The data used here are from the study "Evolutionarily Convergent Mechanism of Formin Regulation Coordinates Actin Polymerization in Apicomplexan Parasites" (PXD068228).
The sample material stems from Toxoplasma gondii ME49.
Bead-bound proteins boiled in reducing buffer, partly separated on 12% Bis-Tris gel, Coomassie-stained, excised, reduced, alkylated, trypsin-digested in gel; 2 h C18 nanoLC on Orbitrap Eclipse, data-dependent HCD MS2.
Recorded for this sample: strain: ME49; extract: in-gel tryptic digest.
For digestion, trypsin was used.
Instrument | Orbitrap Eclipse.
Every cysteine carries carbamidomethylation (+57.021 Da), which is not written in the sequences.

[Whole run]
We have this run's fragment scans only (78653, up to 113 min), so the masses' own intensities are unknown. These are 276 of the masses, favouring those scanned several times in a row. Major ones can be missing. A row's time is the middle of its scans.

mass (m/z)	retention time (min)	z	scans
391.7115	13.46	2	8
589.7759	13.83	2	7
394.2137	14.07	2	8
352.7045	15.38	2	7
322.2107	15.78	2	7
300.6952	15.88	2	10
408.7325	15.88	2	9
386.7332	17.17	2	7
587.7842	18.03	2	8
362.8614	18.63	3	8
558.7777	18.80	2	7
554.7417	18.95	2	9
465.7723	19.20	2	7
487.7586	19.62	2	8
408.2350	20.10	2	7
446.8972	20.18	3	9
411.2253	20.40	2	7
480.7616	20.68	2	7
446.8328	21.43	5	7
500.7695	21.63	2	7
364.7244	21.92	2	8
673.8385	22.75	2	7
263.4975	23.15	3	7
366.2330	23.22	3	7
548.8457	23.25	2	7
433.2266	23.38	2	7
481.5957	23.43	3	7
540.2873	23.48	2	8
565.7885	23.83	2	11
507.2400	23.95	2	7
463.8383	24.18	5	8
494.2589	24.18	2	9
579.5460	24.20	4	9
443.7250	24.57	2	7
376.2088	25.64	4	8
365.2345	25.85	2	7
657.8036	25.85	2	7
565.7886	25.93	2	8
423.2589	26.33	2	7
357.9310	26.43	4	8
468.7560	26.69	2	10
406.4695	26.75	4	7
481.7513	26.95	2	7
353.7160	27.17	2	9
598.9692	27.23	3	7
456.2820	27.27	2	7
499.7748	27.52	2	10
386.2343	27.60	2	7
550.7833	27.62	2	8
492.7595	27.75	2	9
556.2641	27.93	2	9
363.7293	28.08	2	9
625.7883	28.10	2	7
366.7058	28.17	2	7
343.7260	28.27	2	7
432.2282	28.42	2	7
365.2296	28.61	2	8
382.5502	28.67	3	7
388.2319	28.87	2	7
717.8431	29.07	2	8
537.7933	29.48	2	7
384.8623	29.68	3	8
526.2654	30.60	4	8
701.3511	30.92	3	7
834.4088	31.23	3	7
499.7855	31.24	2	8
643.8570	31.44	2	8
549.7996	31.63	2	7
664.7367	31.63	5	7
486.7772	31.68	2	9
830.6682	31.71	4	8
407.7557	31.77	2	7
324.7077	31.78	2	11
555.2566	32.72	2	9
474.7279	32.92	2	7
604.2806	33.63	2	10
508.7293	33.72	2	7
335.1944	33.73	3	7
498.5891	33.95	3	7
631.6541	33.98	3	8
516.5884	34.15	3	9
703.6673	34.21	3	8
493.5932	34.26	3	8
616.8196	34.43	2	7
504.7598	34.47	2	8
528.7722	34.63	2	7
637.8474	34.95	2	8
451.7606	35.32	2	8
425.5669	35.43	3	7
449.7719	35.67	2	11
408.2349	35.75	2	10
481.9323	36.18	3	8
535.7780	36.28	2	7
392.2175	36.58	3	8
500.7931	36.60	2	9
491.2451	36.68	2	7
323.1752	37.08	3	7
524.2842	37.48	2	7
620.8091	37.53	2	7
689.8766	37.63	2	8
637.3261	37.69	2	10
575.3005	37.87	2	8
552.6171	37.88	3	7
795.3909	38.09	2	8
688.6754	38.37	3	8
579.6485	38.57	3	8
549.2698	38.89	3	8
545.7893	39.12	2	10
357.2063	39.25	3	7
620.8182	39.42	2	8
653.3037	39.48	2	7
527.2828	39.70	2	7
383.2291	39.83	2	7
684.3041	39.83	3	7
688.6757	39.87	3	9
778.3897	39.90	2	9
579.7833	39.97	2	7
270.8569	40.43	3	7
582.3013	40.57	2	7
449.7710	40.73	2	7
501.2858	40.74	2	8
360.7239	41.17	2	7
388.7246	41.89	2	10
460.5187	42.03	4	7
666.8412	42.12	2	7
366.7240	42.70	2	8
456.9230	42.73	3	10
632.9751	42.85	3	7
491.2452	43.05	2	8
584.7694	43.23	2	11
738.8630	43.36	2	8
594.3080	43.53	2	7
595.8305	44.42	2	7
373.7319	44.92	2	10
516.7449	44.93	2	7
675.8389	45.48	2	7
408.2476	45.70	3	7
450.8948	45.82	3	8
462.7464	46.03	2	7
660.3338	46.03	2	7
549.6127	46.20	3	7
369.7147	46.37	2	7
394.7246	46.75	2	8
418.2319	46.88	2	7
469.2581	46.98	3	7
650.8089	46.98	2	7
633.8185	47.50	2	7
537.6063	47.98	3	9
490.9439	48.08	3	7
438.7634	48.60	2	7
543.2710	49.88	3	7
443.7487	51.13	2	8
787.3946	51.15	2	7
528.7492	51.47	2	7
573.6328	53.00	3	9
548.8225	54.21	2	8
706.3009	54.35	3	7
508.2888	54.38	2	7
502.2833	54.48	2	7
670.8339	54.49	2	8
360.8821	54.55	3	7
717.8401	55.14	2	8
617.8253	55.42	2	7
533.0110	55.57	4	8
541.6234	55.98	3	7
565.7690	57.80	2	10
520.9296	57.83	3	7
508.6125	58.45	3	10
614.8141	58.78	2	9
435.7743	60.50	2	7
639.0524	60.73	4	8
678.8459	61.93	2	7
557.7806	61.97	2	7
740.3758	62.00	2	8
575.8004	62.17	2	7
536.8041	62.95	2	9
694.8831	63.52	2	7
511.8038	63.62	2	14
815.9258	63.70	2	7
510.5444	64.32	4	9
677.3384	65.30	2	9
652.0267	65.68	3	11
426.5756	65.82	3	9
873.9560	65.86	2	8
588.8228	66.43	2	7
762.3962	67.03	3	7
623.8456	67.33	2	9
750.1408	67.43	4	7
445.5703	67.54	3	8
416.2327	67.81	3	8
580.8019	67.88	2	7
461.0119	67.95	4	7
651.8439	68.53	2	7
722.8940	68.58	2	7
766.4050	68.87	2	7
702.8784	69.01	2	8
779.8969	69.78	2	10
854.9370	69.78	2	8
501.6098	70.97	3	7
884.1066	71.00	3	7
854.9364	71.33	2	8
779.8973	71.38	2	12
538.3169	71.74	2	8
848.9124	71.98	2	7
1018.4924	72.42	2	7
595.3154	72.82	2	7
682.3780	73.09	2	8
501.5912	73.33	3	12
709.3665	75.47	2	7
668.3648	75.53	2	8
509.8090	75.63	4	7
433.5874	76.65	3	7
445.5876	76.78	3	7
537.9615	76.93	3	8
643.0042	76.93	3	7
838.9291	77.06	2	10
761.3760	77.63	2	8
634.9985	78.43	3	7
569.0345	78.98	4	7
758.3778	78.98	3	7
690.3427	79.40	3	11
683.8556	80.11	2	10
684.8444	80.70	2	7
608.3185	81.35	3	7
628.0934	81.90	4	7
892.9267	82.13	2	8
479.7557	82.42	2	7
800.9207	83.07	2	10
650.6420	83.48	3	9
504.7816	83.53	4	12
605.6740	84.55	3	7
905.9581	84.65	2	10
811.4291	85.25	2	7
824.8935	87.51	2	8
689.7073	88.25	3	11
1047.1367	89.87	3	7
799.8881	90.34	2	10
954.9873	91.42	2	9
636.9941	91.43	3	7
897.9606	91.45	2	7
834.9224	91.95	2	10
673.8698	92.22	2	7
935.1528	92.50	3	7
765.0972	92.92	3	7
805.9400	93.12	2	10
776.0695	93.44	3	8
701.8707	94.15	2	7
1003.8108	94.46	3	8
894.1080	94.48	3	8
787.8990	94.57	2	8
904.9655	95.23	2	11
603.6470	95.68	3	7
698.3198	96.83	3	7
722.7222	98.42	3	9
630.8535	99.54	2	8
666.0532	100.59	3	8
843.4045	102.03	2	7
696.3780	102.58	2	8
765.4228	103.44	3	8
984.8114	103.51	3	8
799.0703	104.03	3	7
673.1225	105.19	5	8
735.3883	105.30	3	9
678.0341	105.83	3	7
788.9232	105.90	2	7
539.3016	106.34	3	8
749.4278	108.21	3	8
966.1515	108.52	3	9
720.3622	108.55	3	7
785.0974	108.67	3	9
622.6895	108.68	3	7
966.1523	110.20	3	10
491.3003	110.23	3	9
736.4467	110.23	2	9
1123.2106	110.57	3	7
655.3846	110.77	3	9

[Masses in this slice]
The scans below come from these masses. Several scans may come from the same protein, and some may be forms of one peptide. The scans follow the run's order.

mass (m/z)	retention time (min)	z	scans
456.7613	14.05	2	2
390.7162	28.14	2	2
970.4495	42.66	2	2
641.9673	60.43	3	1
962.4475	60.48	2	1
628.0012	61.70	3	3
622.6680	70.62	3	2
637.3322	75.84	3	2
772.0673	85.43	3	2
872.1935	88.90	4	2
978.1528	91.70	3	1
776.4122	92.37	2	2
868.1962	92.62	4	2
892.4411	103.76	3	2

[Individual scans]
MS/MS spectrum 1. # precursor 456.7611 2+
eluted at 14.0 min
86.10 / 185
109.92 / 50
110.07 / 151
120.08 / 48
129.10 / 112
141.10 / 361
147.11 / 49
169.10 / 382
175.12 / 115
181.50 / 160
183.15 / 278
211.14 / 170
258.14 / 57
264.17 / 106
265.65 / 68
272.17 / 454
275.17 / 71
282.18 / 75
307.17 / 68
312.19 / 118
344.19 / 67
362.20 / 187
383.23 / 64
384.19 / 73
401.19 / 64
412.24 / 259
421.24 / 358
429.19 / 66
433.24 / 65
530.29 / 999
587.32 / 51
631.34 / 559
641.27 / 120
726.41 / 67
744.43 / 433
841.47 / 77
Leading candidate: APLTPASQK (near certain, 99%)
Protein: Transmembrane protein (TGME49_253370, S8GTD8)
Peak annotations: immonium L/I (86.10), y1-H2O (129.10), a2 (141.10), y1 (147.11), b2 (169.10), internal-PL-CO (183.15), internal-PL (211.14), y2-NH3 (258.14), b3-H2O (264.17), y5^2 (265.65), y2 (275.17), b3 (282.18), y6-H2O^2 (307.17), internal-PLT (312.19), y3-H2O (344.19), y3 (362.20), b4 (383.23), internal-PASQ (384.19), y8-H2O^2 (412.24), y8^2 (421.24), y4 (433.24), y5 (530.29), y6 (631.34), y7-H2O (726.41), y7 (744.43), y8 (841.47)

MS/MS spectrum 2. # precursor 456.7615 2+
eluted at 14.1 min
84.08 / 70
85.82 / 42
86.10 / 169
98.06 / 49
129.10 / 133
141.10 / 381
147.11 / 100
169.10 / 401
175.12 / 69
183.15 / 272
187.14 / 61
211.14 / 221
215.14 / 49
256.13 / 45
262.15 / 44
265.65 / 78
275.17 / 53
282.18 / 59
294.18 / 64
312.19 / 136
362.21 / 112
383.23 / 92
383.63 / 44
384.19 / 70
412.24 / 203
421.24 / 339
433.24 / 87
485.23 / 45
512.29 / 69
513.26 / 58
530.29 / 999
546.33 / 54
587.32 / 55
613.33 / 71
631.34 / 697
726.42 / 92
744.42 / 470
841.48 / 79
Same precursor as scan 1 and at about the same time. The peaks in common include scan 1's y3, y4, y5, y5^2, y6, y7, y8 and y8^2.
Leading candidate: APLTPASQK (near certain, 99%)
Protein: Transmembrane protein (TGME49_253370, S8GTD8)
Peak annotations: immonium K-NH3 (84.08), immonium L/I (86.10), y1-H2O (129.10), a2 (141.10), y1 (147.11), b2 (169.10), internal-PL-CO (183.15), internal-LT-CO (187.14), internal-PL (211.14), internal-LT (215.14), internal-PAS (256.13), y5^2 (265.65), y2 (275.17), b3 (282.18), internal-PLT-H2O (294.18), internal-PLT (312.19), y3 (362.21), b4 (383.23), internal-PASQ (384.19), y8-H2O^2 (412.24), y8^2 (421.24), y4 (433.24), y5-H2O (512.29), y5-NH3 (513.26), y5 (530.29), y6-H2O (613.33), y6 (631.34), y7-H2O (726.42), y7 (744.42), y8 (841.48)

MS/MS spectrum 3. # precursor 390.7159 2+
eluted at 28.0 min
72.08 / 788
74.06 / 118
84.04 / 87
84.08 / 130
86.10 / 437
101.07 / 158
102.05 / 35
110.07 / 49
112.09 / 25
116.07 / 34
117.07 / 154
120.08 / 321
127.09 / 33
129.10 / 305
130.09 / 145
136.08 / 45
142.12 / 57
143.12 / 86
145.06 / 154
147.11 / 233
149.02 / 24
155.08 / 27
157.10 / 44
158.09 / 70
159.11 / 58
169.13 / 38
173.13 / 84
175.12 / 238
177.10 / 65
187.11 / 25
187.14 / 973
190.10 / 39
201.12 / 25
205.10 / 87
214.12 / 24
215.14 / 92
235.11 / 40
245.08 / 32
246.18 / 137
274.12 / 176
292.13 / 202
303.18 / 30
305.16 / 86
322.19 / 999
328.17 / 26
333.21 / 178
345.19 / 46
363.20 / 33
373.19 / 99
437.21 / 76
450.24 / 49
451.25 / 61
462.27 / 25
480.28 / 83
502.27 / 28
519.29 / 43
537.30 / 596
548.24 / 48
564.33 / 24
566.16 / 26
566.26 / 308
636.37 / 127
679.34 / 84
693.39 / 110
Leading candidate: SGVGFSVK (near certain, 99%)
Protein: Transmembrane protein (TGME49_253370, S8GTD8)
Peak annotations: immonium V (72.08), immonium K-NH3 (84.08), a2 (117.07), immonium F (120.08), y1-H2O (129.10), y1-NH3 (130.09), b2 (145.06), y1 (147.11), internal-GVG (214.12), y2 (246.18), internal-GFS-H2O (274.12), internal-GFS (292.13), y3 (333.21), y4-H2O (462.27), y4 (480.28), y5-H2O (519.29), y5 (537.30), y6 (636.37), y7 (693.39)

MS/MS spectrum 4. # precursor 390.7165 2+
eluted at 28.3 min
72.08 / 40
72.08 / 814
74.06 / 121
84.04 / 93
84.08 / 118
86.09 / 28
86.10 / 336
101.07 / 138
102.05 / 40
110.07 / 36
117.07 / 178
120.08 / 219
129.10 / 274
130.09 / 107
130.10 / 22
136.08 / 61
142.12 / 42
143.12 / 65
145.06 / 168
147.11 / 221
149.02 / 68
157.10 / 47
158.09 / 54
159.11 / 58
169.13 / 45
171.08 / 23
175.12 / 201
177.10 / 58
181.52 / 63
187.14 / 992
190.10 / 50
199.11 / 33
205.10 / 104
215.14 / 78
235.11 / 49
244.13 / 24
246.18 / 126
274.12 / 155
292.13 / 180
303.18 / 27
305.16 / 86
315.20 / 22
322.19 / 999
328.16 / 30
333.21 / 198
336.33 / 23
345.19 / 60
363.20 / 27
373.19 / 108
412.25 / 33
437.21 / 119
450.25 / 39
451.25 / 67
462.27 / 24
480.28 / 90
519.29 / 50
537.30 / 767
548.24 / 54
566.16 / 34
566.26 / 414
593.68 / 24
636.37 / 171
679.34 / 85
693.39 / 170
Same precursor as scan 3 and at about the same time. Recurring here: that scan's b2, y1, y2, y3, y4, y5, y6 and y7.
Leading candidate: SGVGFSVK (near certain, 99%)
Protein: Transmembrane protein (TGME49_253370, S8GTD8)
Peak annotations: immonium V (72.08), immonium K-NH3 (84.08), a2 (117.07), immonium F (120.08), y1-H2O (129.10), y1-NH3 (130.09), b2 (145.06), y1 (147.11), b3 (244.13), y2 (246.18), internal-GFS-H2O (274.12), internal-GFS (292.13), y3-H2O (315.20), y3 (333.21), y4-H2O (462.27), y4 (480.28), y5-H2O (519.29), y5 (537.30), y6 (636.37), y7 (693.39)

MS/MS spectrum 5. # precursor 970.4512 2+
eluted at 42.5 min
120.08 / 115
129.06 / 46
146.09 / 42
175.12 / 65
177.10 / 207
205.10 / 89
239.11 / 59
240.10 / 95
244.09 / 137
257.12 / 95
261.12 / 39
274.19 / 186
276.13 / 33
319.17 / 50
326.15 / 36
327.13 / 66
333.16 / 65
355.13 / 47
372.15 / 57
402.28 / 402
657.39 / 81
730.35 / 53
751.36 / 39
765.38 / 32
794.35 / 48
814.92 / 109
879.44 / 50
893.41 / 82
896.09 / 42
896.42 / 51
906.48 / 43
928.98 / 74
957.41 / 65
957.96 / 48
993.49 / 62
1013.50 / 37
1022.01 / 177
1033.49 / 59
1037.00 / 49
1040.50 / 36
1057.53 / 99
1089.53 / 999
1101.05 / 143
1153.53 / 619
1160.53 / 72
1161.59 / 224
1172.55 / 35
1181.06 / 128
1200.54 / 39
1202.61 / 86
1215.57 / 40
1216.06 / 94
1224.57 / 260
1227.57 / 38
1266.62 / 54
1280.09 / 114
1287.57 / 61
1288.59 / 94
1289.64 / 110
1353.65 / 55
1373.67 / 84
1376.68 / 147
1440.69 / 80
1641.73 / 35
Leading candidate: GADQQSSIPVYAQM[Oxidation]EGSR (very likely, 90%)
Protein: Transmembrane protein (TGME49_253370, S8GTD8)
Peak annotations: b2 (129.06), y1 (175.12), b3 (244.09), y3 (319.17), b4-NH3 (355.13), b4 (372.15), y7-CH4SO (730.35), y7 (794.35), y8-CH4SO (893.41), y8 (957.41), y10-CH4SO (1089.53), y10 (1153.53), y11-CH4SO (1202.61), y11 (1266.62), y12-CH4SO (1289.64), y12 (1353.65), y13-CH4SO (1376.68), y13 (1440.69)

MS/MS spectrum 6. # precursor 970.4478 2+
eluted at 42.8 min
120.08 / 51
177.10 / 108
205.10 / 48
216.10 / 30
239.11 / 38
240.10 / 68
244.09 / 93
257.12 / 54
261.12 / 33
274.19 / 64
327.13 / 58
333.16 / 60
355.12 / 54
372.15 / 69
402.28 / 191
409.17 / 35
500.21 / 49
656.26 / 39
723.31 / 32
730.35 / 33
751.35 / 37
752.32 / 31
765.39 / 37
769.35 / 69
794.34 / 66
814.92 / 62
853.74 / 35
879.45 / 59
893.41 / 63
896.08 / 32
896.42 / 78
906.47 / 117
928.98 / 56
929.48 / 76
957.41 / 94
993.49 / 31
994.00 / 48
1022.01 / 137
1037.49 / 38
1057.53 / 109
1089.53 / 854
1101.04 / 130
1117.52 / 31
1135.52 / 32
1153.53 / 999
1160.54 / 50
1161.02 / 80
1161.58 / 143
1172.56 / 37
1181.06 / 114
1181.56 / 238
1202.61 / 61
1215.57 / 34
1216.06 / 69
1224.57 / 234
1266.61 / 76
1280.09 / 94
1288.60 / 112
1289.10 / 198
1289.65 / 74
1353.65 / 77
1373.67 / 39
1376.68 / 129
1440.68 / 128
Same precursor as scan 5 and at about the same time. The peaks in common include that scan's b3, b4, y7, y8, y10, y11, y12 and y13.
Leading candidate: GADQQSSIPVYAQM[Oxidation]EGSR (near certain, 99%)
Protein: Transmembrane protein (TGME49_253370, S8GTD8)
Peak annotations: a3 (216.10), b3 (244.09), b4-NH3 (355.12), b4 (372.15), b5 (500.21), b7-H2O (656.26), y6 (723.31), y7-CH4SO (730.35), b8-H2O (769.35), y7 (794.34), y8-CH4SO (893.41), y8 (957.41), y10-CH4SO (1089.53), y10-H2O (1135.52), y10 (1153.53), y11-CH4SO (1202.61), y11 (1266.61), y12-CH4SO (1289.65), y12 (1353.65), y13-CH4SO (1376.68), y13 (1440.68)

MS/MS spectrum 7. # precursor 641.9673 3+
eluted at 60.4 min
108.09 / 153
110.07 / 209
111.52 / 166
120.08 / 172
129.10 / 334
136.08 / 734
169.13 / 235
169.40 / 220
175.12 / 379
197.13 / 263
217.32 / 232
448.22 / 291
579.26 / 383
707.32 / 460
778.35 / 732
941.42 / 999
Relative to scan 6, the neutral mass is about 16.00 Da lighter. Moved by the same mass: that scan's y6 to 707.32, y7 to 778.35, y8 to 941.42.
Leading candidate: GADQQSSIPVYAQMEGSR (very likely, 90%)
Protein: Transmembrane protein (TGME49_253370, S8GTD8)
Peak annotations: immonium Y (136.08), internal-PV-CO (169.13), y1 (175.12), internal-PV (197.13), y4 (448.22), y5 (579.26), y6 (707.32), y7 (778.35), y8 (941.42)

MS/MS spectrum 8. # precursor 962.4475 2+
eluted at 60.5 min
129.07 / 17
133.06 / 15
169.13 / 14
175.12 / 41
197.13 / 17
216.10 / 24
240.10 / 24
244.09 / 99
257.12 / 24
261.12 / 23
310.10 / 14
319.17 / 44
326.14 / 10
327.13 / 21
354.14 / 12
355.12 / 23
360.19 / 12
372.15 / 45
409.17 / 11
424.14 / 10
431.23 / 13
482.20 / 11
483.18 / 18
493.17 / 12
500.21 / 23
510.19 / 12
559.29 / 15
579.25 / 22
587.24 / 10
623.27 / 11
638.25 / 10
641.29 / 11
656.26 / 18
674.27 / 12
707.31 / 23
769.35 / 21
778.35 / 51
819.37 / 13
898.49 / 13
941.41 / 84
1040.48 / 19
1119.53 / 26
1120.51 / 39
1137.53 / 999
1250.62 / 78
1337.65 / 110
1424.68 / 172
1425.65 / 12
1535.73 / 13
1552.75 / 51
The same neutral mass as scan 7, in a different charge state and at about the same time. Recurring here: that scan's y1, y5, y6, y7 and y8.
Leading candidate: GADQQSSIPVYAQMEGSR (near certain, 99%)
Protein: Transmembrane protein (TGME49_253370, S8GTD8)
Peak annotations: b2 (129.07), internal-PV-CO (169.13), y1 (175.12), internal-PV (197.13), a3 (216.10), b3 (244.09), internal-QQ (257.12), y3 (319.17), b4-H2O (354.14), b4-NH3 (355.12), internal-PVY (360.19), b4 (372.15), internal-PVYA (431.23), b5-H2O (482.20), b5-NH3 (483.18), b5 (500.21), internal-PVYAQ (559.29), y5 (579.25), b6 (587.24), b7-H2O (656.26), b7 (674.27), y6 (707.31), b8-H2O (769.35), y7 (778.35), y8 (941.41), y9 (1040.48), y10-H2O (1119.53), y10-NH3 (1120.51), y10 (1137.53), y11 (1250.62), y12 (1337.65), y13 (1424.68), y14 (1552.75)

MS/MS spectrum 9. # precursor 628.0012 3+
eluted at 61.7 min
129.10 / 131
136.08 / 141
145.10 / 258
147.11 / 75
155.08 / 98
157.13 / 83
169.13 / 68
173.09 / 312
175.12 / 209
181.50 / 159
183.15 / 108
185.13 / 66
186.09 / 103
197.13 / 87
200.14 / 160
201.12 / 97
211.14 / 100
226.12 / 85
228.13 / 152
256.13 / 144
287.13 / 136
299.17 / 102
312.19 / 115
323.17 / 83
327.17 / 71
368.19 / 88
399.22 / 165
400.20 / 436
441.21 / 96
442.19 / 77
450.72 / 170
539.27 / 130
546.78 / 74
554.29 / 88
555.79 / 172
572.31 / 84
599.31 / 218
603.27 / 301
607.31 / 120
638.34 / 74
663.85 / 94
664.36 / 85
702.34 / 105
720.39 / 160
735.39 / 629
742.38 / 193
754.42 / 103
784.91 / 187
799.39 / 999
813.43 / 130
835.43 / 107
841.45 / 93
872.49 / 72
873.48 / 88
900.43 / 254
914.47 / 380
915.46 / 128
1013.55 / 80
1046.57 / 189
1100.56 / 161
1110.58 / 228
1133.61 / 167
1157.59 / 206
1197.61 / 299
Leading candidate: TATANLISPLTPVGM[Oxidation]SHR (near certain, 99%)
Protein: Transmembrane protein (TGME49_253370, S8GTD8)
Peak annotations: a2 (145.10), b2-H2O (155.08), internal-PV-CO (169.13), b2 (173.09), y1 (175.12), internal-PL-CO (183.15), internal-AN (186.09), internal-PV (197.13), internal-NL-CO (200.14), internal-IS (201.12), internal-PL (211.14), internal-NL (228.13), b3-H2O (256.13), internal-TAN (287.13), internal-ANL (299.17), internal-PLT (312.19), b4-H2O (327.17), internal-SPLT (399.22), y7^2 (400.20), b5-H2O (441.21), b5-NH3 (442.19), y8^2 (450.72), y5-CH4SO (539.27), y10-H2O^2 (546.78), b6-H2O (554.29), y10^2 (555.79), b6 (572.31), y11^2 (599.31), y5 (603.27), y6-CH4SO (638.34), y6 (702.34), y7-CH4SO (735.39), b8-H2O (754.42), y7 (799.39), y8 (900.43), y10-CH4SO (1046.57), y10 (1110.58), y11-CH4SO (1133.61), y11 (1197.61)

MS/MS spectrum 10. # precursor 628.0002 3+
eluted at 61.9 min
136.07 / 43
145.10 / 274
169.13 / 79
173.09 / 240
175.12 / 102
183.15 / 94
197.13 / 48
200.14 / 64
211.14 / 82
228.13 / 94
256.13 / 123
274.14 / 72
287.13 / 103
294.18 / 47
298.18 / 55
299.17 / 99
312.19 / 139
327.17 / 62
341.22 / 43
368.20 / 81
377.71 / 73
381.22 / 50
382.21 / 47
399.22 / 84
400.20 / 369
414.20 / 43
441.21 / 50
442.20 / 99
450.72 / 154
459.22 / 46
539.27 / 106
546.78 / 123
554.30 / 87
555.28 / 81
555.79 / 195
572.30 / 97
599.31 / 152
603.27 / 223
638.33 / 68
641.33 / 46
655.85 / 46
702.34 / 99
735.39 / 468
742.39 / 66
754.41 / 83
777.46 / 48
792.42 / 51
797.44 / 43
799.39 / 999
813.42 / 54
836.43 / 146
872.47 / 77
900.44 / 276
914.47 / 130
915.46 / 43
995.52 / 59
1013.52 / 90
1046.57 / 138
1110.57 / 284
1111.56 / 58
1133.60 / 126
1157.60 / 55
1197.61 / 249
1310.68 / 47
Same precursor as scan 9 and at about the same time. Shared peaks include scan 9's y7, y7^2, y8, y8^2, y10, y10^2, y11 and y11^2.
Leading candidate: TATANLISPLTPVGM[Oxidation]SHR (near certain, 99%)
Protein: Transmembrane protein (TGME49_253370, S8GTD8)
Peak annotations: a2 (145.10), internal-PV-CO (169.13), b2 (173.09), y1 (175.12), internal-PL-CO (183.15), internal-PV (197.13), internal-NL-CO (200.14), internal-PL (211.14), internal-NL (228.13), b3-H2O (256.13), b3 (274.14), internal-TAN (287.13), internal-PLT-H2O (294.18), internal-ISP (298.18), internal-ANL (299.17), internal-PLT (312.19), b4-H2O (327.17), internal-NLI (341.22), y7-CH4SO^2 (368.20), internal-SPLT (399.22), y7^2 (400.20), b5-H2O (441.21), b5-NH3 (442.20), y8^2 (450.72), b5 (459.22), y5-CH4SO (539.27), y10-H2O^2 (546.78), b6-H2O (554.30), b6-NH3 (555.28), y10^2 (555.79), b6 (572.30), y11^2 (599.31), y5 (603.27), y6-CH4SO (638.33), y12^2 (655.85), y6 (702.34), y7-CH4SO (735.39), b8-H2O (754.41), y7 (799.39), y8-CH4SO (836.43), y8 (900.44), y9-H2O (995.52), y9 (1013.52), y10-CH4SO (1046.57), y10 (1110.57), y11-CH4SO (1133.60), y11 (1197.61), y12 (1310.68)

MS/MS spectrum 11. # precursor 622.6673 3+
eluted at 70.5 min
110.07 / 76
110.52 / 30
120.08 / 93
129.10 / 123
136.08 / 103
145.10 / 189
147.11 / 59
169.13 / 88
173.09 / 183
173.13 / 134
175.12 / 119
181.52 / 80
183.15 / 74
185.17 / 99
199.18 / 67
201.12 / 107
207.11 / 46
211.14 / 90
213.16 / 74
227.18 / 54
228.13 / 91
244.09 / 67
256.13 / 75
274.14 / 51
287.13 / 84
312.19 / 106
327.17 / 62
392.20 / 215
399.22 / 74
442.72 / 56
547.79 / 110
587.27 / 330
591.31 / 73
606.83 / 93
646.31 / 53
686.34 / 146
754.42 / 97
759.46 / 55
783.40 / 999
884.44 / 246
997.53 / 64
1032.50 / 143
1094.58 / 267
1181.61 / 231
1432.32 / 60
Relative to scan 10, the neutral mass is about 16.00 Da lighter. Shared peaks include scan 10's b2, b3 and y1. Shifted by that mass, divided by the ion's charge: scan 10's y5 to 587.27, y6 to 686.34, y7 to 783.40, y7^2 to 392.20, y8 to 884.44.
Leading candidate: TATANLISPLTPVGMSHR (near certain, 99%)
Protein: Transmembrane protein (TGME49_253370, S8GTD8)
Peak annotations: immonium H (110.07), a2 (145.10), b2 (173.09), internal-IS-CO (173.13), y1 (175.12), internal-PL-CO (183.15), internal-LI-CO (199.18), internal-IS (201.12), internal-PL (211.14), internal-LI (227.18), internal-NL (228.13), b3-H2O (256.13), b3 (274.14), internal-TAN (287.13), internal-PLT (312.19), b4-H2O (327.17), y7^2 (392.20), y8^2 (442.72), y10^2 (547.79), y5 (587.27), y11^2 (591.31), y6 (686.34), b8-H2O (754.42), y7 (783.40), y8 (884.44), y9 (997.53), y10 (1094.58), y11 (1181.61)

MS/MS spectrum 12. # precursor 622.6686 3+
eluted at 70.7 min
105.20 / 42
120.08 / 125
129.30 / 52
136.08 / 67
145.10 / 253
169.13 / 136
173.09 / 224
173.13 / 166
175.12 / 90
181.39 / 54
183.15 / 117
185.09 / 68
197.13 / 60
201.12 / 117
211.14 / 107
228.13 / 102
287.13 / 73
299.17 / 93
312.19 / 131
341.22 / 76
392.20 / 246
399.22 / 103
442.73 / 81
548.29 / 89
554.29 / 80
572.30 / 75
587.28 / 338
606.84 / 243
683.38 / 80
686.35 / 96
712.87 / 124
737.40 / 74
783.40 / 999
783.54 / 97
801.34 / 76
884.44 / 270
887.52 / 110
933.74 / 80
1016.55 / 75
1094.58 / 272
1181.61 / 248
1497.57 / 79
The same precursor as scan 11 and at about the same time. Shared peaks include that scan's y5, y6, y7, y7^2, y8, y8^2, y10 and y11.
Leading candidate: TATANLISPLTPVGMSHR (near certain, 99%)
Protein: Transmembrane protein (TGME49_253370, S8GTD8)
Peak annotations: a2 (145.10), b2 (173.09), internal-IS-CO (173.13), y1 (175.12), internal-PL-CO (183.15), internal-SP (185.09), internal-IS (201.12), internal-PL (211.14), internal-NL (228.13), internal-ANL (299.17), internal-PLT (312.19), internal-NLI (341.22), y7^2 (392.20), y3 (399.22), y8^2 (442.73), b6-H2O (554.29), b6 (572.30), y5 (587.28), y6 (686.35), y7 (783.40), y8 (884.44), y10 (1094.58), y11 (1181.61)

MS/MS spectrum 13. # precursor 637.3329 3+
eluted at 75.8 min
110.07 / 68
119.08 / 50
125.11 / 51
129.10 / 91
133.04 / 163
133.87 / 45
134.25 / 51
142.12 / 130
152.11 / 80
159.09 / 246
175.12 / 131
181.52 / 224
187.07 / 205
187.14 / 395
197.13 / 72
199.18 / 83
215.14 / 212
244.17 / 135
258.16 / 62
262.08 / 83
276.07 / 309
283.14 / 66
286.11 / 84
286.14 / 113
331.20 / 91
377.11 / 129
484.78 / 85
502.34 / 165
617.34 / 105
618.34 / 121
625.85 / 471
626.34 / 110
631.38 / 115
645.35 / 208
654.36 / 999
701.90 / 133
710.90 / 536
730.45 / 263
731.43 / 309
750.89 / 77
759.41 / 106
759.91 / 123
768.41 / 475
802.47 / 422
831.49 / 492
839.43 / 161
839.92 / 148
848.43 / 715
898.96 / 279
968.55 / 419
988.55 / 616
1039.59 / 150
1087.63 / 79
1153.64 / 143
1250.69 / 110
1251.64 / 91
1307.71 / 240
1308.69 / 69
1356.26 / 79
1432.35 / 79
Leading candidate: LTCDLGPNAHTVETLLR (near certain, 99%)
Protein: Transmembrane protein (TGME49_253370, S8GTD8)
Peak annotations: immonium H (110.07), immonium C(cam) (133.04), y1 (175.12), a2 (187.14), b2-H2O (197.13), b2 (215.14), internal-TC (262.08), internal-CD (276.07), internal-PNA (283.14), internal-DLG (286.14), internal-TCD (377.11), y8^2 (484.78), y4 (502.34), y11-NH3^2 (617.34), y11^2 (625.85), y5 (631.38), y12-H2O^2 (645.35), y12^2 (654.36), y13-H2O^2 (701.90), y13^2 (710.90), y6 (730.45), y14-H2O^2 (759.41), y14-NH3^2 (759.91), y14^2 (768.41), y7 (831.49), y15-H2O^2 (839.43), y15-NH3^2 (839.92), y15^2 (848.43), y16^2 (898.96), y8 (968.55), y9 (1039.59), y10 (1153.64), y11 (1250.69), y12 (1307.71)

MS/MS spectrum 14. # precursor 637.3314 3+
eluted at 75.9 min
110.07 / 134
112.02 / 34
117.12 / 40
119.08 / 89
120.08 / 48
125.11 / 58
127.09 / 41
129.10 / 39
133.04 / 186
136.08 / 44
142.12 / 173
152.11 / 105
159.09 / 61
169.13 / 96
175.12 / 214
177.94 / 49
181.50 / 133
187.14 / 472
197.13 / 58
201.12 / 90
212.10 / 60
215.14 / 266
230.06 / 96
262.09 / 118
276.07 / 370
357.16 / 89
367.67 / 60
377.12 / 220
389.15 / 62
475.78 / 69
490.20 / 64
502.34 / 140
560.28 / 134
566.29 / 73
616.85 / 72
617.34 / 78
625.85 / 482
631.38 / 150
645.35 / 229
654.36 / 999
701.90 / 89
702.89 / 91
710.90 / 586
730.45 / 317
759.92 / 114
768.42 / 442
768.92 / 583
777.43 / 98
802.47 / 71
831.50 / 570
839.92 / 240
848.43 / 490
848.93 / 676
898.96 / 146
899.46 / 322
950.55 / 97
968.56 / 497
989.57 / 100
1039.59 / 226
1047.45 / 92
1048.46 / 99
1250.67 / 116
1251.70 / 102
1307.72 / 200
Same precursor as scan 13 and at about the same time. Recurring here: that scan's y9, y11^2, y12, y12^2, y13^2, y14^2, y15^2 and y16^2.
Leading candidate: LTCDLGPNAHTVETLLR (near certain, 99%)
Protein: Transmembrane protein (TGME49_253370, S8GTD8)
Peak annotations: immonium H (110.07), immonium C(cam) (133.04), y1 (175.12), a2 (187.14), b2-H2O (197.13), internal-TV (201.12), internal-PN (212.10), b2 (215.14), internal-TC (262.09), internal-CD (276.07), b3-H2O (357.16), internal-TCD (377.12), internal-CDL (389.15), y8-H2O^2 (475.78), b4 (490.20), y4 (502.34), y11-H2O^2 (616.85), y11-NH3^2 (617.34), y11^2 (625.85), y5 (631.38), y12-H2O^2 (645.35), y12^2 (654.36), y13-H2O^2 (701.90), y13^2 (710.90), y6 (730.45), y14^2 (768.42), y14^2+i (768.92), y7 (831.50), y15-NH3^2 (839.92), y15^2 (848.43), y15^2+i (848.93), y16^2 (898.96), y8-H2O (950.55), y8 (968.56), y9 (1039.59), y12 (1307.72)

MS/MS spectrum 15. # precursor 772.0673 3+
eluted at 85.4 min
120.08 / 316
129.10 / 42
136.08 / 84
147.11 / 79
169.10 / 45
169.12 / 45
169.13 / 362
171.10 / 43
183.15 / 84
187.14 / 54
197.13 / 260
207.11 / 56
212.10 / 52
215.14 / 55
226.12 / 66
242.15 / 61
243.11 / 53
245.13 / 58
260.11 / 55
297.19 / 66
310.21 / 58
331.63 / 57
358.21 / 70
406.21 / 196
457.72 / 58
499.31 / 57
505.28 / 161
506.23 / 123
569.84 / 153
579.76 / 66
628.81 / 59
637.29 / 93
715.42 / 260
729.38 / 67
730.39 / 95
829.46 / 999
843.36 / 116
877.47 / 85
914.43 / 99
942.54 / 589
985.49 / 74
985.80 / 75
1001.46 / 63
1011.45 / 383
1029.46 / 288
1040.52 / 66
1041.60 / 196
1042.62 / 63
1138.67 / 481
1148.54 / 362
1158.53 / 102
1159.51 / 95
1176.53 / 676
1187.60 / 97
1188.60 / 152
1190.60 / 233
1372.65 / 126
Leading candidate: EENRQEGVSFPVLGGPIVCVK (near certain, 99%)
Protein: Transmembrane protein (TGME49_253370, S8GTD8)
Peak annotations: immonium F (120.08), y1-H2O (129.10), y1 (147.11), internal-PV-CO (169.13), internal-PV (197.13), internal-GGP (212.10), internal-FP (245.13), internal-VC (260.11), internal-PVL (310.21), y6^2 (358.21), y3 (406.21), y4 (505.28), b9-H2O^2 (506.23), y11^2 (569.84), b10-H2O^2 (579.76), b11^2 (637.29), y6 (715.42), y8 (829.46), b7 (843.36), y9 (942.54), a9 (1001.46), b9-H2O (1011.45), b9 (1029.46), y10 (1041.60), y11 (1138.67), b10-H2O (1158.53), b10-NH3 (1159.51), b10 (1176.53), b12 (1372.65)

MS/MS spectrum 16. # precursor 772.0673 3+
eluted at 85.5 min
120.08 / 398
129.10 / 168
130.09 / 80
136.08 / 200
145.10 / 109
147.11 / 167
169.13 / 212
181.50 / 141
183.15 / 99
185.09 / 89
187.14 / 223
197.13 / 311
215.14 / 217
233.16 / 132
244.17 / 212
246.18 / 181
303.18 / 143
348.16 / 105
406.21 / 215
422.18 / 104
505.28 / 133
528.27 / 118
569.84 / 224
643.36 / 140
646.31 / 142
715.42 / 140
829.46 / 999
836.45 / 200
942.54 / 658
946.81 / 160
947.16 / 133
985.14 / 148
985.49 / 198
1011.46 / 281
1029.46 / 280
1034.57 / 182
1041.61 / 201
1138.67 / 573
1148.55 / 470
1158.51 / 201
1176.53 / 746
Same precursor as scan 15 and at about the same time. The peaks in common include scan 15's y3, y4, y6, y8, y9, y10, y11 and y11^2.
Leading candidate: EENRQEGVSFPVLGGPIVCVK (near certain, 99%)
Protein: Transmembrane protein (TGME49_253370, S8GTD8)
Peak annotations: immonium F (120.08), y1-H2O (129.10), y1-NH3 (130.09), y1 (147.11), internal-PV-CO (169.13), internal-PV (197.13), y2 (246.18), y3 (406.21), b7^2 (422.18), y4 (505.28), y11^2 (569.84), y12^2 (643.36), y6 (715.42), y8 (829.46), y9 (942.54), b9 (1029.46), y10 (1041.61), y11 (1138.67), b10-H2O (1158.51), b10 (1176.53)

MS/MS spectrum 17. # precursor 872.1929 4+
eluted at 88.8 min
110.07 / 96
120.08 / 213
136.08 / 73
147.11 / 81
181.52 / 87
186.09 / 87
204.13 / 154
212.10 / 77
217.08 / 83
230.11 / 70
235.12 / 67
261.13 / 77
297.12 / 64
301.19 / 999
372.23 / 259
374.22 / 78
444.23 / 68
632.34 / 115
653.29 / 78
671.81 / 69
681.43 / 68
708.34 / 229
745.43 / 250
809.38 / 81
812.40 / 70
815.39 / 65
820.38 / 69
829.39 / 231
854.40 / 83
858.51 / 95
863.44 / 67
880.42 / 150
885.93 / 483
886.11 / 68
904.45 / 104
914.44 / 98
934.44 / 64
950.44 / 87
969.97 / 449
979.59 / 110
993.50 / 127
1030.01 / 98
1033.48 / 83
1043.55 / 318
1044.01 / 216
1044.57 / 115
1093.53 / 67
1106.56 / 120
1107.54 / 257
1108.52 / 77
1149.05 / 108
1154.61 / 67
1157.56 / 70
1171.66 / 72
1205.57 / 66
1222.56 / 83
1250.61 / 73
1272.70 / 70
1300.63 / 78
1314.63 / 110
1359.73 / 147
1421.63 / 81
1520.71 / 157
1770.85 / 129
Leading candidate: SEVPHGTPVECEVVHLPAFQTQGQLLM[Oxidation]IAPGK (near certain, 99%)
Protein: Transmembrane protein (TGME49_253370, S8GTD8)
Peak annotations: immonium H (110.07), immonium F (120.08), y1 (147.11), internal-QG (186.09), y2 (204.13), internal-QT-H2O (212.10), b2 (217.08), internal-QT (230.11), internal-PH (235.12), internal-LM[Oxidation] (261.13), y3 (301.19), y4 (372.23), internal-PAFQ (444.23), y6 (632.34), y7-CH4SO (681.43), b7 (708.34), y7 (745.43), b15-H2O^2 (820.38), b15^2 (829.39), y8 (858.51), b16^2 (885.93), b9 (904.45), b25^3 (914.44), b17^2 (934.44), b18^2 (969.97), y10-CH4SO (979.59), b20^2 (1107.54), b21-H2O^2 (1149.05), y11-NH3 (1154.61), y11 (1171.66), b23^2 (1250.61), y12 (1272.70), b24^2 (1314.63), b13 (1421.63), b14 (1520.71), b16 (1770.85)
Probable second peptide in the scan: SQTFTTYADNQPGVLIQVYEGER (3+), giving y5 (653.29), y7 (880.42), y8 (993.50), y12 (1359.73)

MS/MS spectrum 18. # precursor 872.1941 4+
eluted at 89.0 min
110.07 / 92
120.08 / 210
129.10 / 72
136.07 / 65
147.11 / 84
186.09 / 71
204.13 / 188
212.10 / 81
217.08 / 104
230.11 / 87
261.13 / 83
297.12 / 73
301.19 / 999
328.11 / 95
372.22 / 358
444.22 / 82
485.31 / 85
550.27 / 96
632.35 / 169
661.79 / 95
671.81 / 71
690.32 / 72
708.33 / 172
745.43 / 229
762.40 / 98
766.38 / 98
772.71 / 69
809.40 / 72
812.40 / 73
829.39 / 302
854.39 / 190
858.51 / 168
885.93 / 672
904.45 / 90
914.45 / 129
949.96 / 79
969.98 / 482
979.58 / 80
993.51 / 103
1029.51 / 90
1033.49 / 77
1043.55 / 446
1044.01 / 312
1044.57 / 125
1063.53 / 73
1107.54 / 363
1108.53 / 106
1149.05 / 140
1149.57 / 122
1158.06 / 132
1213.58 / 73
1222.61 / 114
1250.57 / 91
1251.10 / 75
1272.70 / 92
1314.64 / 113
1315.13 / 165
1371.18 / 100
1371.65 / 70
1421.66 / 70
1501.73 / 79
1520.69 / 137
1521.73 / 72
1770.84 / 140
Same precursor as scan 17 and at about the same time. Shared peaks include that scan's y1, y2, y3, y4, y6, y7, y8 and y12.
Leading candidate: SEVPHGTPVECEVVHLPAFQTQGQLLM[Oxidation]IAPGK (near certain, 99%)
Protein: Transmembrane protein (TGME49_253370, S8GTD8)
Peak annotations: immonium H (110.07), immonium F (120.08), y1-H2O (129.10), y1 (147.11), internal-QG (186.09), y2 (204.13), internal-QT-H2O (212.10), b2 (217.08), internal-QT (230.11), internal-LM[Oxidation] (261.13), y3 (301.19), y4 (372.22), y5 (485.31), b5 (550.27), y6 (632.35), b12^2 (661.79), b7-H2O (690.32), b7 (708.33), y7 (745.43), b15^2 (829.39), y8 (858.51), b16^2 (885.93), b9 (904.45), b25^3 (914.45), b18^2 (969.98), b10 (1033.49), b20^2 (1107.54), b21-H2O^2 (1149.05), b21-NH3^2 (1149.57), b21^2 (1158.06), b22-NH3^2 (1213.58), y12 (1272.70), b24^2 (1314.64), b25^2 (1371.18), b13 (1421.66), b14 (1520.69), b16 (1770.84)

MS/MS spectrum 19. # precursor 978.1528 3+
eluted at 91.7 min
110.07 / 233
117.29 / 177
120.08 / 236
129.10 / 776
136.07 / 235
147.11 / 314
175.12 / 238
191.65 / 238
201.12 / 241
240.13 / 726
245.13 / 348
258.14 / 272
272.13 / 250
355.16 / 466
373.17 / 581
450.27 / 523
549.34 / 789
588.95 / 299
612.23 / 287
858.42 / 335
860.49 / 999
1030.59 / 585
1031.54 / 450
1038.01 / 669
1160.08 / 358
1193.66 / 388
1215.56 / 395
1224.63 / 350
Leading candidate: EKDIEATAPFYYSSHYGLPVDVGFVK (very likely, 90%)
Protein: Transmembrane protein (TGME49_253370, S8GTD8)
Peak annotations: immonium H (110.07), immonium F (120.08), y1-H2O (129.10), immonium Y (136.07), y1 (147.11), b2-H2O (240.13), internal-PF (245.13), b2 (258.14), internal-DVG (272.13), b3-H2O (355.16), b3 (373.17), y4 (450.27), y5 (549.34), b8 (858.42), y8 (860.49), y10 (1030.59), y18^2 (1038.01), y11 (1193.66)

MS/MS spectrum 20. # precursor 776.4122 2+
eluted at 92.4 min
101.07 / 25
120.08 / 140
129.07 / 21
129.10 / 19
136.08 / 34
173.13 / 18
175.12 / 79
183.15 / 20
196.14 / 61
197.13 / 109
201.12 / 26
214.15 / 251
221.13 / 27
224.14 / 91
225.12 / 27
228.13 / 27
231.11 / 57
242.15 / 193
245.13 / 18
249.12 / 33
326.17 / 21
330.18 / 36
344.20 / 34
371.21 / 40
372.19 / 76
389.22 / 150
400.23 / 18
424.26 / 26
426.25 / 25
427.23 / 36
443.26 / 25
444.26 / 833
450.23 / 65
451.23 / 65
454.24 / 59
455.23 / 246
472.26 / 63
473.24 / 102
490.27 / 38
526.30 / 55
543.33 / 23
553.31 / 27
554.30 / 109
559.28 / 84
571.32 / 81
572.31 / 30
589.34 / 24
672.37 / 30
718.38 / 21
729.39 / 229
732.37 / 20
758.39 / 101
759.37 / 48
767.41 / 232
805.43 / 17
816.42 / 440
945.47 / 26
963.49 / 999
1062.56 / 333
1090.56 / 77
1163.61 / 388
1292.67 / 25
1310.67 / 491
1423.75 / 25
Leading candidate: QLFTVFSGIDPTAR (near certain, 99%)
Protein: Transmembrane protein (TGME49_253370, S8GTD8)
Peak annotations: a1 (101.07), immonium F (120.08), internal-TV-CO (173.13), y1 (175.12), internal-TV (201.12), a2 (214.15), internal-FT-CO (221.13), b2-H2O (224.14), b2-NH3 (225.12), internal-FT-H2O (231.11), b2 (242.15), internal-FT (249.12), internal-IDP (326.17), y3-NH3 (330.18), b3-H2O (371.21), b3-NH3 (372.19), b3 (389.22), y4-H2O (426.25), y4-NH3 (427.23), y4 (444.26), b4-H2O (472.26), b4-NH3 (473.24), b4 (490.27), y5 (559.28), b5-H2O (571.32), b5-NH3 (572.31), b5 (589.34), y6 (672.37), y7 (729.39), precursor-H2O^2 (767.41), b7-H2O (805.43), y8 (816.42), y9-H2O (945.47), y9 (963.49), y10 (1062.56), b10-H2O (1090.56), y11 (1163.61), y12-H2O (1292.67), y12 (1310.67), y13 (1423.75)

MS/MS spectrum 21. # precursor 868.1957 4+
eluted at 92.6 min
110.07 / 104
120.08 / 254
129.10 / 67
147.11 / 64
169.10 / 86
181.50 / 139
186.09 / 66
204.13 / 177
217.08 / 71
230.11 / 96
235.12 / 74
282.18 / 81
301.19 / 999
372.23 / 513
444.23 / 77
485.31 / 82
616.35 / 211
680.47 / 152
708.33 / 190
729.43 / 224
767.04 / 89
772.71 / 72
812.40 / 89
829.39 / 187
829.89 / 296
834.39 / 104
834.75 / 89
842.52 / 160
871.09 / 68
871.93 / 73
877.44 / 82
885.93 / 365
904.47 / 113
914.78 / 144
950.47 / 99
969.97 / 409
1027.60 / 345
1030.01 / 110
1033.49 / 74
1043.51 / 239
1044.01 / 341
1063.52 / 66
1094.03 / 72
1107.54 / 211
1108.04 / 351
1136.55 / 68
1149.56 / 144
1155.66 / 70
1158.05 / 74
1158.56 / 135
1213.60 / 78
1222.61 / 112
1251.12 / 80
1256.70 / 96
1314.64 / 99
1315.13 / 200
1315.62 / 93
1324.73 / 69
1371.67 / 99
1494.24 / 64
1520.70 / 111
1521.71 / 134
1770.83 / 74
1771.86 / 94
Against scan 17, this peptide measures about 15.99 Da lighter. Shared peaks include that scan's b16^2, b18^2, b20^2, b24^2, y1, y2, y3 and y4. Shifted by that mass: that scan's y6 to 616.35, y7 to 729.43, y8 to 842.52, y11 to 1155.66, y12 to 1256.70.
Leading candidate: SEVPHGTPVECEVVHLPAFQTQGQLLMIAPGK (near certain, 99%)
Protein: Transmembrane protein (TGME49_253370, S8GTD8)
Peak annotations: immonium H (110.07), immonium F (120.08), y1-H2O (129.10), y1 (147.11), internal-PA (169.10), internal-QG (186.09), y2 (204.13), b2 (217.08), internal-QT (230.11), internal-PH (235.12), internal-LPA (282.18), y3 (301.19), y4 (372.23), internal-PAFQ (444.23), y5 (485.31), y6 (616.35), b7 (708.33), y7 (729.43), b15^2 (829.39), b15^2+i (829.89), y8 (842.52), b16^2 (885.93), b18^2 (969.97), y10 (1027.60), b10 (1033.49), b19^2 (1043.51), b19^2+i (1044.01), b20^2 (1107.54), b20^2+i (1108.04), b21-NH3^2 (1149.56), y11 (1155.66), b21^2 (1158.05), b22-NH3^2 (1213.60), y12 (1256.70), b24^2 (1314.64), b24^2+i (1315.13), b14 (1520.70), b14+i (1521.71), b16 (1770.83)

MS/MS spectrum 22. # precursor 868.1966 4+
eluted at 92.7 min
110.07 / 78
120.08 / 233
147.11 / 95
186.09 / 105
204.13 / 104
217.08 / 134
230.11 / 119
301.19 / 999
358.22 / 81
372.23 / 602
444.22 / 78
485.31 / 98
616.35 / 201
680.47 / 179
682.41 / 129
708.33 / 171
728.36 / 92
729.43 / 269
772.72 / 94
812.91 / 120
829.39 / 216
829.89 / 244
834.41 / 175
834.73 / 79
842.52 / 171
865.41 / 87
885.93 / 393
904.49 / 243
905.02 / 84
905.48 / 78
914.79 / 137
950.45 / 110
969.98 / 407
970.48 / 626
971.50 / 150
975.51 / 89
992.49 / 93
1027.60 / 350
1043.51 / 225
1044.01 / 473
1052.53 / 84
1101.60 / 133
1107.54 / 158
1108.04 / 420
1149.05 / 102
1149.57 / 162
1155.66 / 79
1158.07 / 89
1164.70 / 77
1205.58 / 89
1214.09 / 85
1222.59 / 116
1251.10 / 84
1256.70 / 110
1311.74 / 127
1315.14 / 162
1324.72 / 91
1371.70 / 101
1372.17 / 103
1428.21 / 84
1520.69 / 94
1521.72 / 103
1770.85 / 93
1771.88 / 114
The same precursor as scan 21 and at about the same time. Shared peaks include that scan's y4, y5, y6, y7, y8, y10, y11 and y12.
Leading candidate: SEVPHGTPVECEVVHLPAFQTQGQLLMIAPGK (near certain, 99%)
Protein: Transmembrane protein (TGME49_253370, S8GTD8)
Peak annotations: immonium H (110.07), immonium F (120.08), y1 (147.11), internal-QG (186.09), y2 (204.13), b2 (217.08), internal-QT (230.11), y3 (301.19), internal-LLM (358.22), y4 (372.23), y5 (485.31), y6 (616.35), b7 (708.33), y7 (729.43), b15^2 (829.39), b15^2+i (829.89), y8 (842.52), b16^2 (885.93), b18^2 (969.98), b18^2+i (970.48), y10 (1027.60), b19^2 (1043.51), b19^2+i (1044.01), b20^2 (1107.54), b21-H2O^2 (1149.05), y11 (1155.66), b21^2 (1158.07), y12 (1256.70), b14 (1520.69), b16 (1770.85)

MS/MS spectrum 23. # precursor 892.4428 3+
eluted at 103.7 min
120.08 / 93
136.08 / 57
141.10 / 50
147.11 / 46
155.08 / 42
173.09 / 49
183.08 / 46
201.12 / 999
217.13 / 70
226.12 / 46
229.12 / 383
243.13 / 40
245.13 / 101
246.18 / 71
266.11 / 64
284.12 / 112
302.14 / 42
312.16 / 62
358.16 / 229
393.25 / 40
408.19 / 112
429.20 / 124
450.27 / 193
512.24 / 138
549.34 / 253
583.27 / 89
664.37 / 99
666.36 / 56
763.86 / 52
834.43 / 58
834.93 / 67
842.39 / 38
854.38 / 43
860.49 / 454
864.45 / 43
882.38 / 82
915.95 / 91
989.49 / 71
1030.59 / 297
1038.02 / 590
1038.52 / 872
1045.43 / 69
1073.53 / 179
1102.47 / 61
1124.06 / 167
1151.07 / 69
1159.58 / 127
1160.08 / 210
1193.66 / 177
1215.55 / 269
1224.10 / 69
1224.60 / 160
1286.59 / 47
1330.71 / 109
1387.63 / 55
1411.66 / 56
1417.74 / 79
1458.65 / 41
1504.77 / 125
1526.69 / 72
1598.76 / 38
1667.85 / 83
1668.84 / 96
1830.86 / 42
Against scan 19, the neutral mass is about 257.13 Da lighter. Shared peaks include scan 19's y1, y4, y5, y8, y10, y11 and y18^2.
Leading candidate: DIEATAPFYYSSHYGLPVDVGFVK (near certain, 99%)
Protein: Transmembrane protein (TGME49_253370, S8GTD8)
Peak annotations: immonium F (120.08), immonium Y (136.08), y1 (147.11), internal-AT-H2O (155.08), internal-AT (173.09), a2 (201.12), internal-PF-CO (217.13), b2 (229.12), internal-IE (243.13), internal-PF (245.13), y2 (246.18), internal-EAT-H2O (284.12), internal-EAT (302.14), internal-PVD (312.16), b3 (358.16), y3 (393.25), internal-PFY (408.19), b4 (429.20), y4 (450.27), b5-H2O (512.24), y5 (549.34), b6-H2O (583.27), y6 (664.37), y15^2 (834.43), y15^2+i (834.93), y8 (860.49), y16^2 (915.95), y17^2 (989.49), y10 (1030.59), y18^2 (1038.02), y18^2+i (1038.52), y19^2 (1073.53), y20^2 (1124.06), y21-NH3^2 (1151.07), y21^2 (1159.58), y21^2+i (1160.08), y11 (1193.66), b22^2 (1215.55), y22^2 (1224.10), y22^2+i (1224.60), y12 (1330.71), y13 (1417.74), y14 (1504.77), y15 (1667.85), y15+i (1668.84)

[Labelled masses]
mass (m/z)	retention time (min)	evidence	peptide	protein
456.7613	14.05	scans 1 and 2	APLTPASQK	Transmembrane protein (S8GTD8)
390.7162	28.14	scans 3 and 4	SGVGFSVK	Transmembrane protein (S8GTD8)
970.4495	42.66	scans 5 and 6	GADQQSSIPVYAQM[Oxidation]EGSR	Transmembrane protein (S8GTD8)
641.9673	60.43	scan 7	GADQQSSIPVYAQMEGSR	Transmembrane protein (S8GTD8)
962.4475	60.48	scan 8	GADQQSSIPVYAQMEGSR	Transmembrane protein (S8GTD8)
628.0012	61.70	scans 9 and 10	TATANLISPLTPVGM[Oxidation]SHR	Transmembrane protein (S8GTD8)
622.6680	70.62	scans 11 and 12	TATANLISPLTPVGMSHR	Transmembrane protein (S8GTD8)
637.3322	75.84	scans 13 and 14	LTCDLGPNAHTVETLLR	Transmembrane protein (S8GTD8)
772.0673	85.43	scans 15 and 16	EENRQEGVSFPVLGGPIVCVK	Transmembrane protein (S8GTD8)
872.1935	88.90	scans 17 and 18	SEVPHGTPVECEVVHLPAFQTQGQLLM[Oxidation]IAPGK	Transmembrane protein (S8GTD8)
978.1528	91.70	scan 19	EKDIEATAPFYYSSHYGLPVDVGFVK	Transmembrane protein (S8GTD8)
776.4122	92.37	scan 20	QLFTVFSGIDPTAR	Transmembrane protein (S8GTD8)
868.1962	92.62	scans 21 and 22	SEVPHGTPVECEVVHLPAFQTQGQLLMIAPGK	Transmembrane protein (S8GTD8)
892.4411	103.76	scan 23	DIEATAPFYYSSHYGLPVDVGFVK	Transmembrane protein (S8GTD8)

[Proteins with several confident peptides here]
- Scans 1, 2, 3, 4, 5, 6, 7, 8, 9, 10, 11, 12, 13, 14, 15, 16, 17, 18, 19, 20, 21, 22 and 23: 10 peptides of Transmembrane protein (TGME49_253370, S8GTD8). These scans cover residues 286-306, 328-362, 436-467, 518-535, 547-586, 589-596 and 611-619 of its 1981 residues.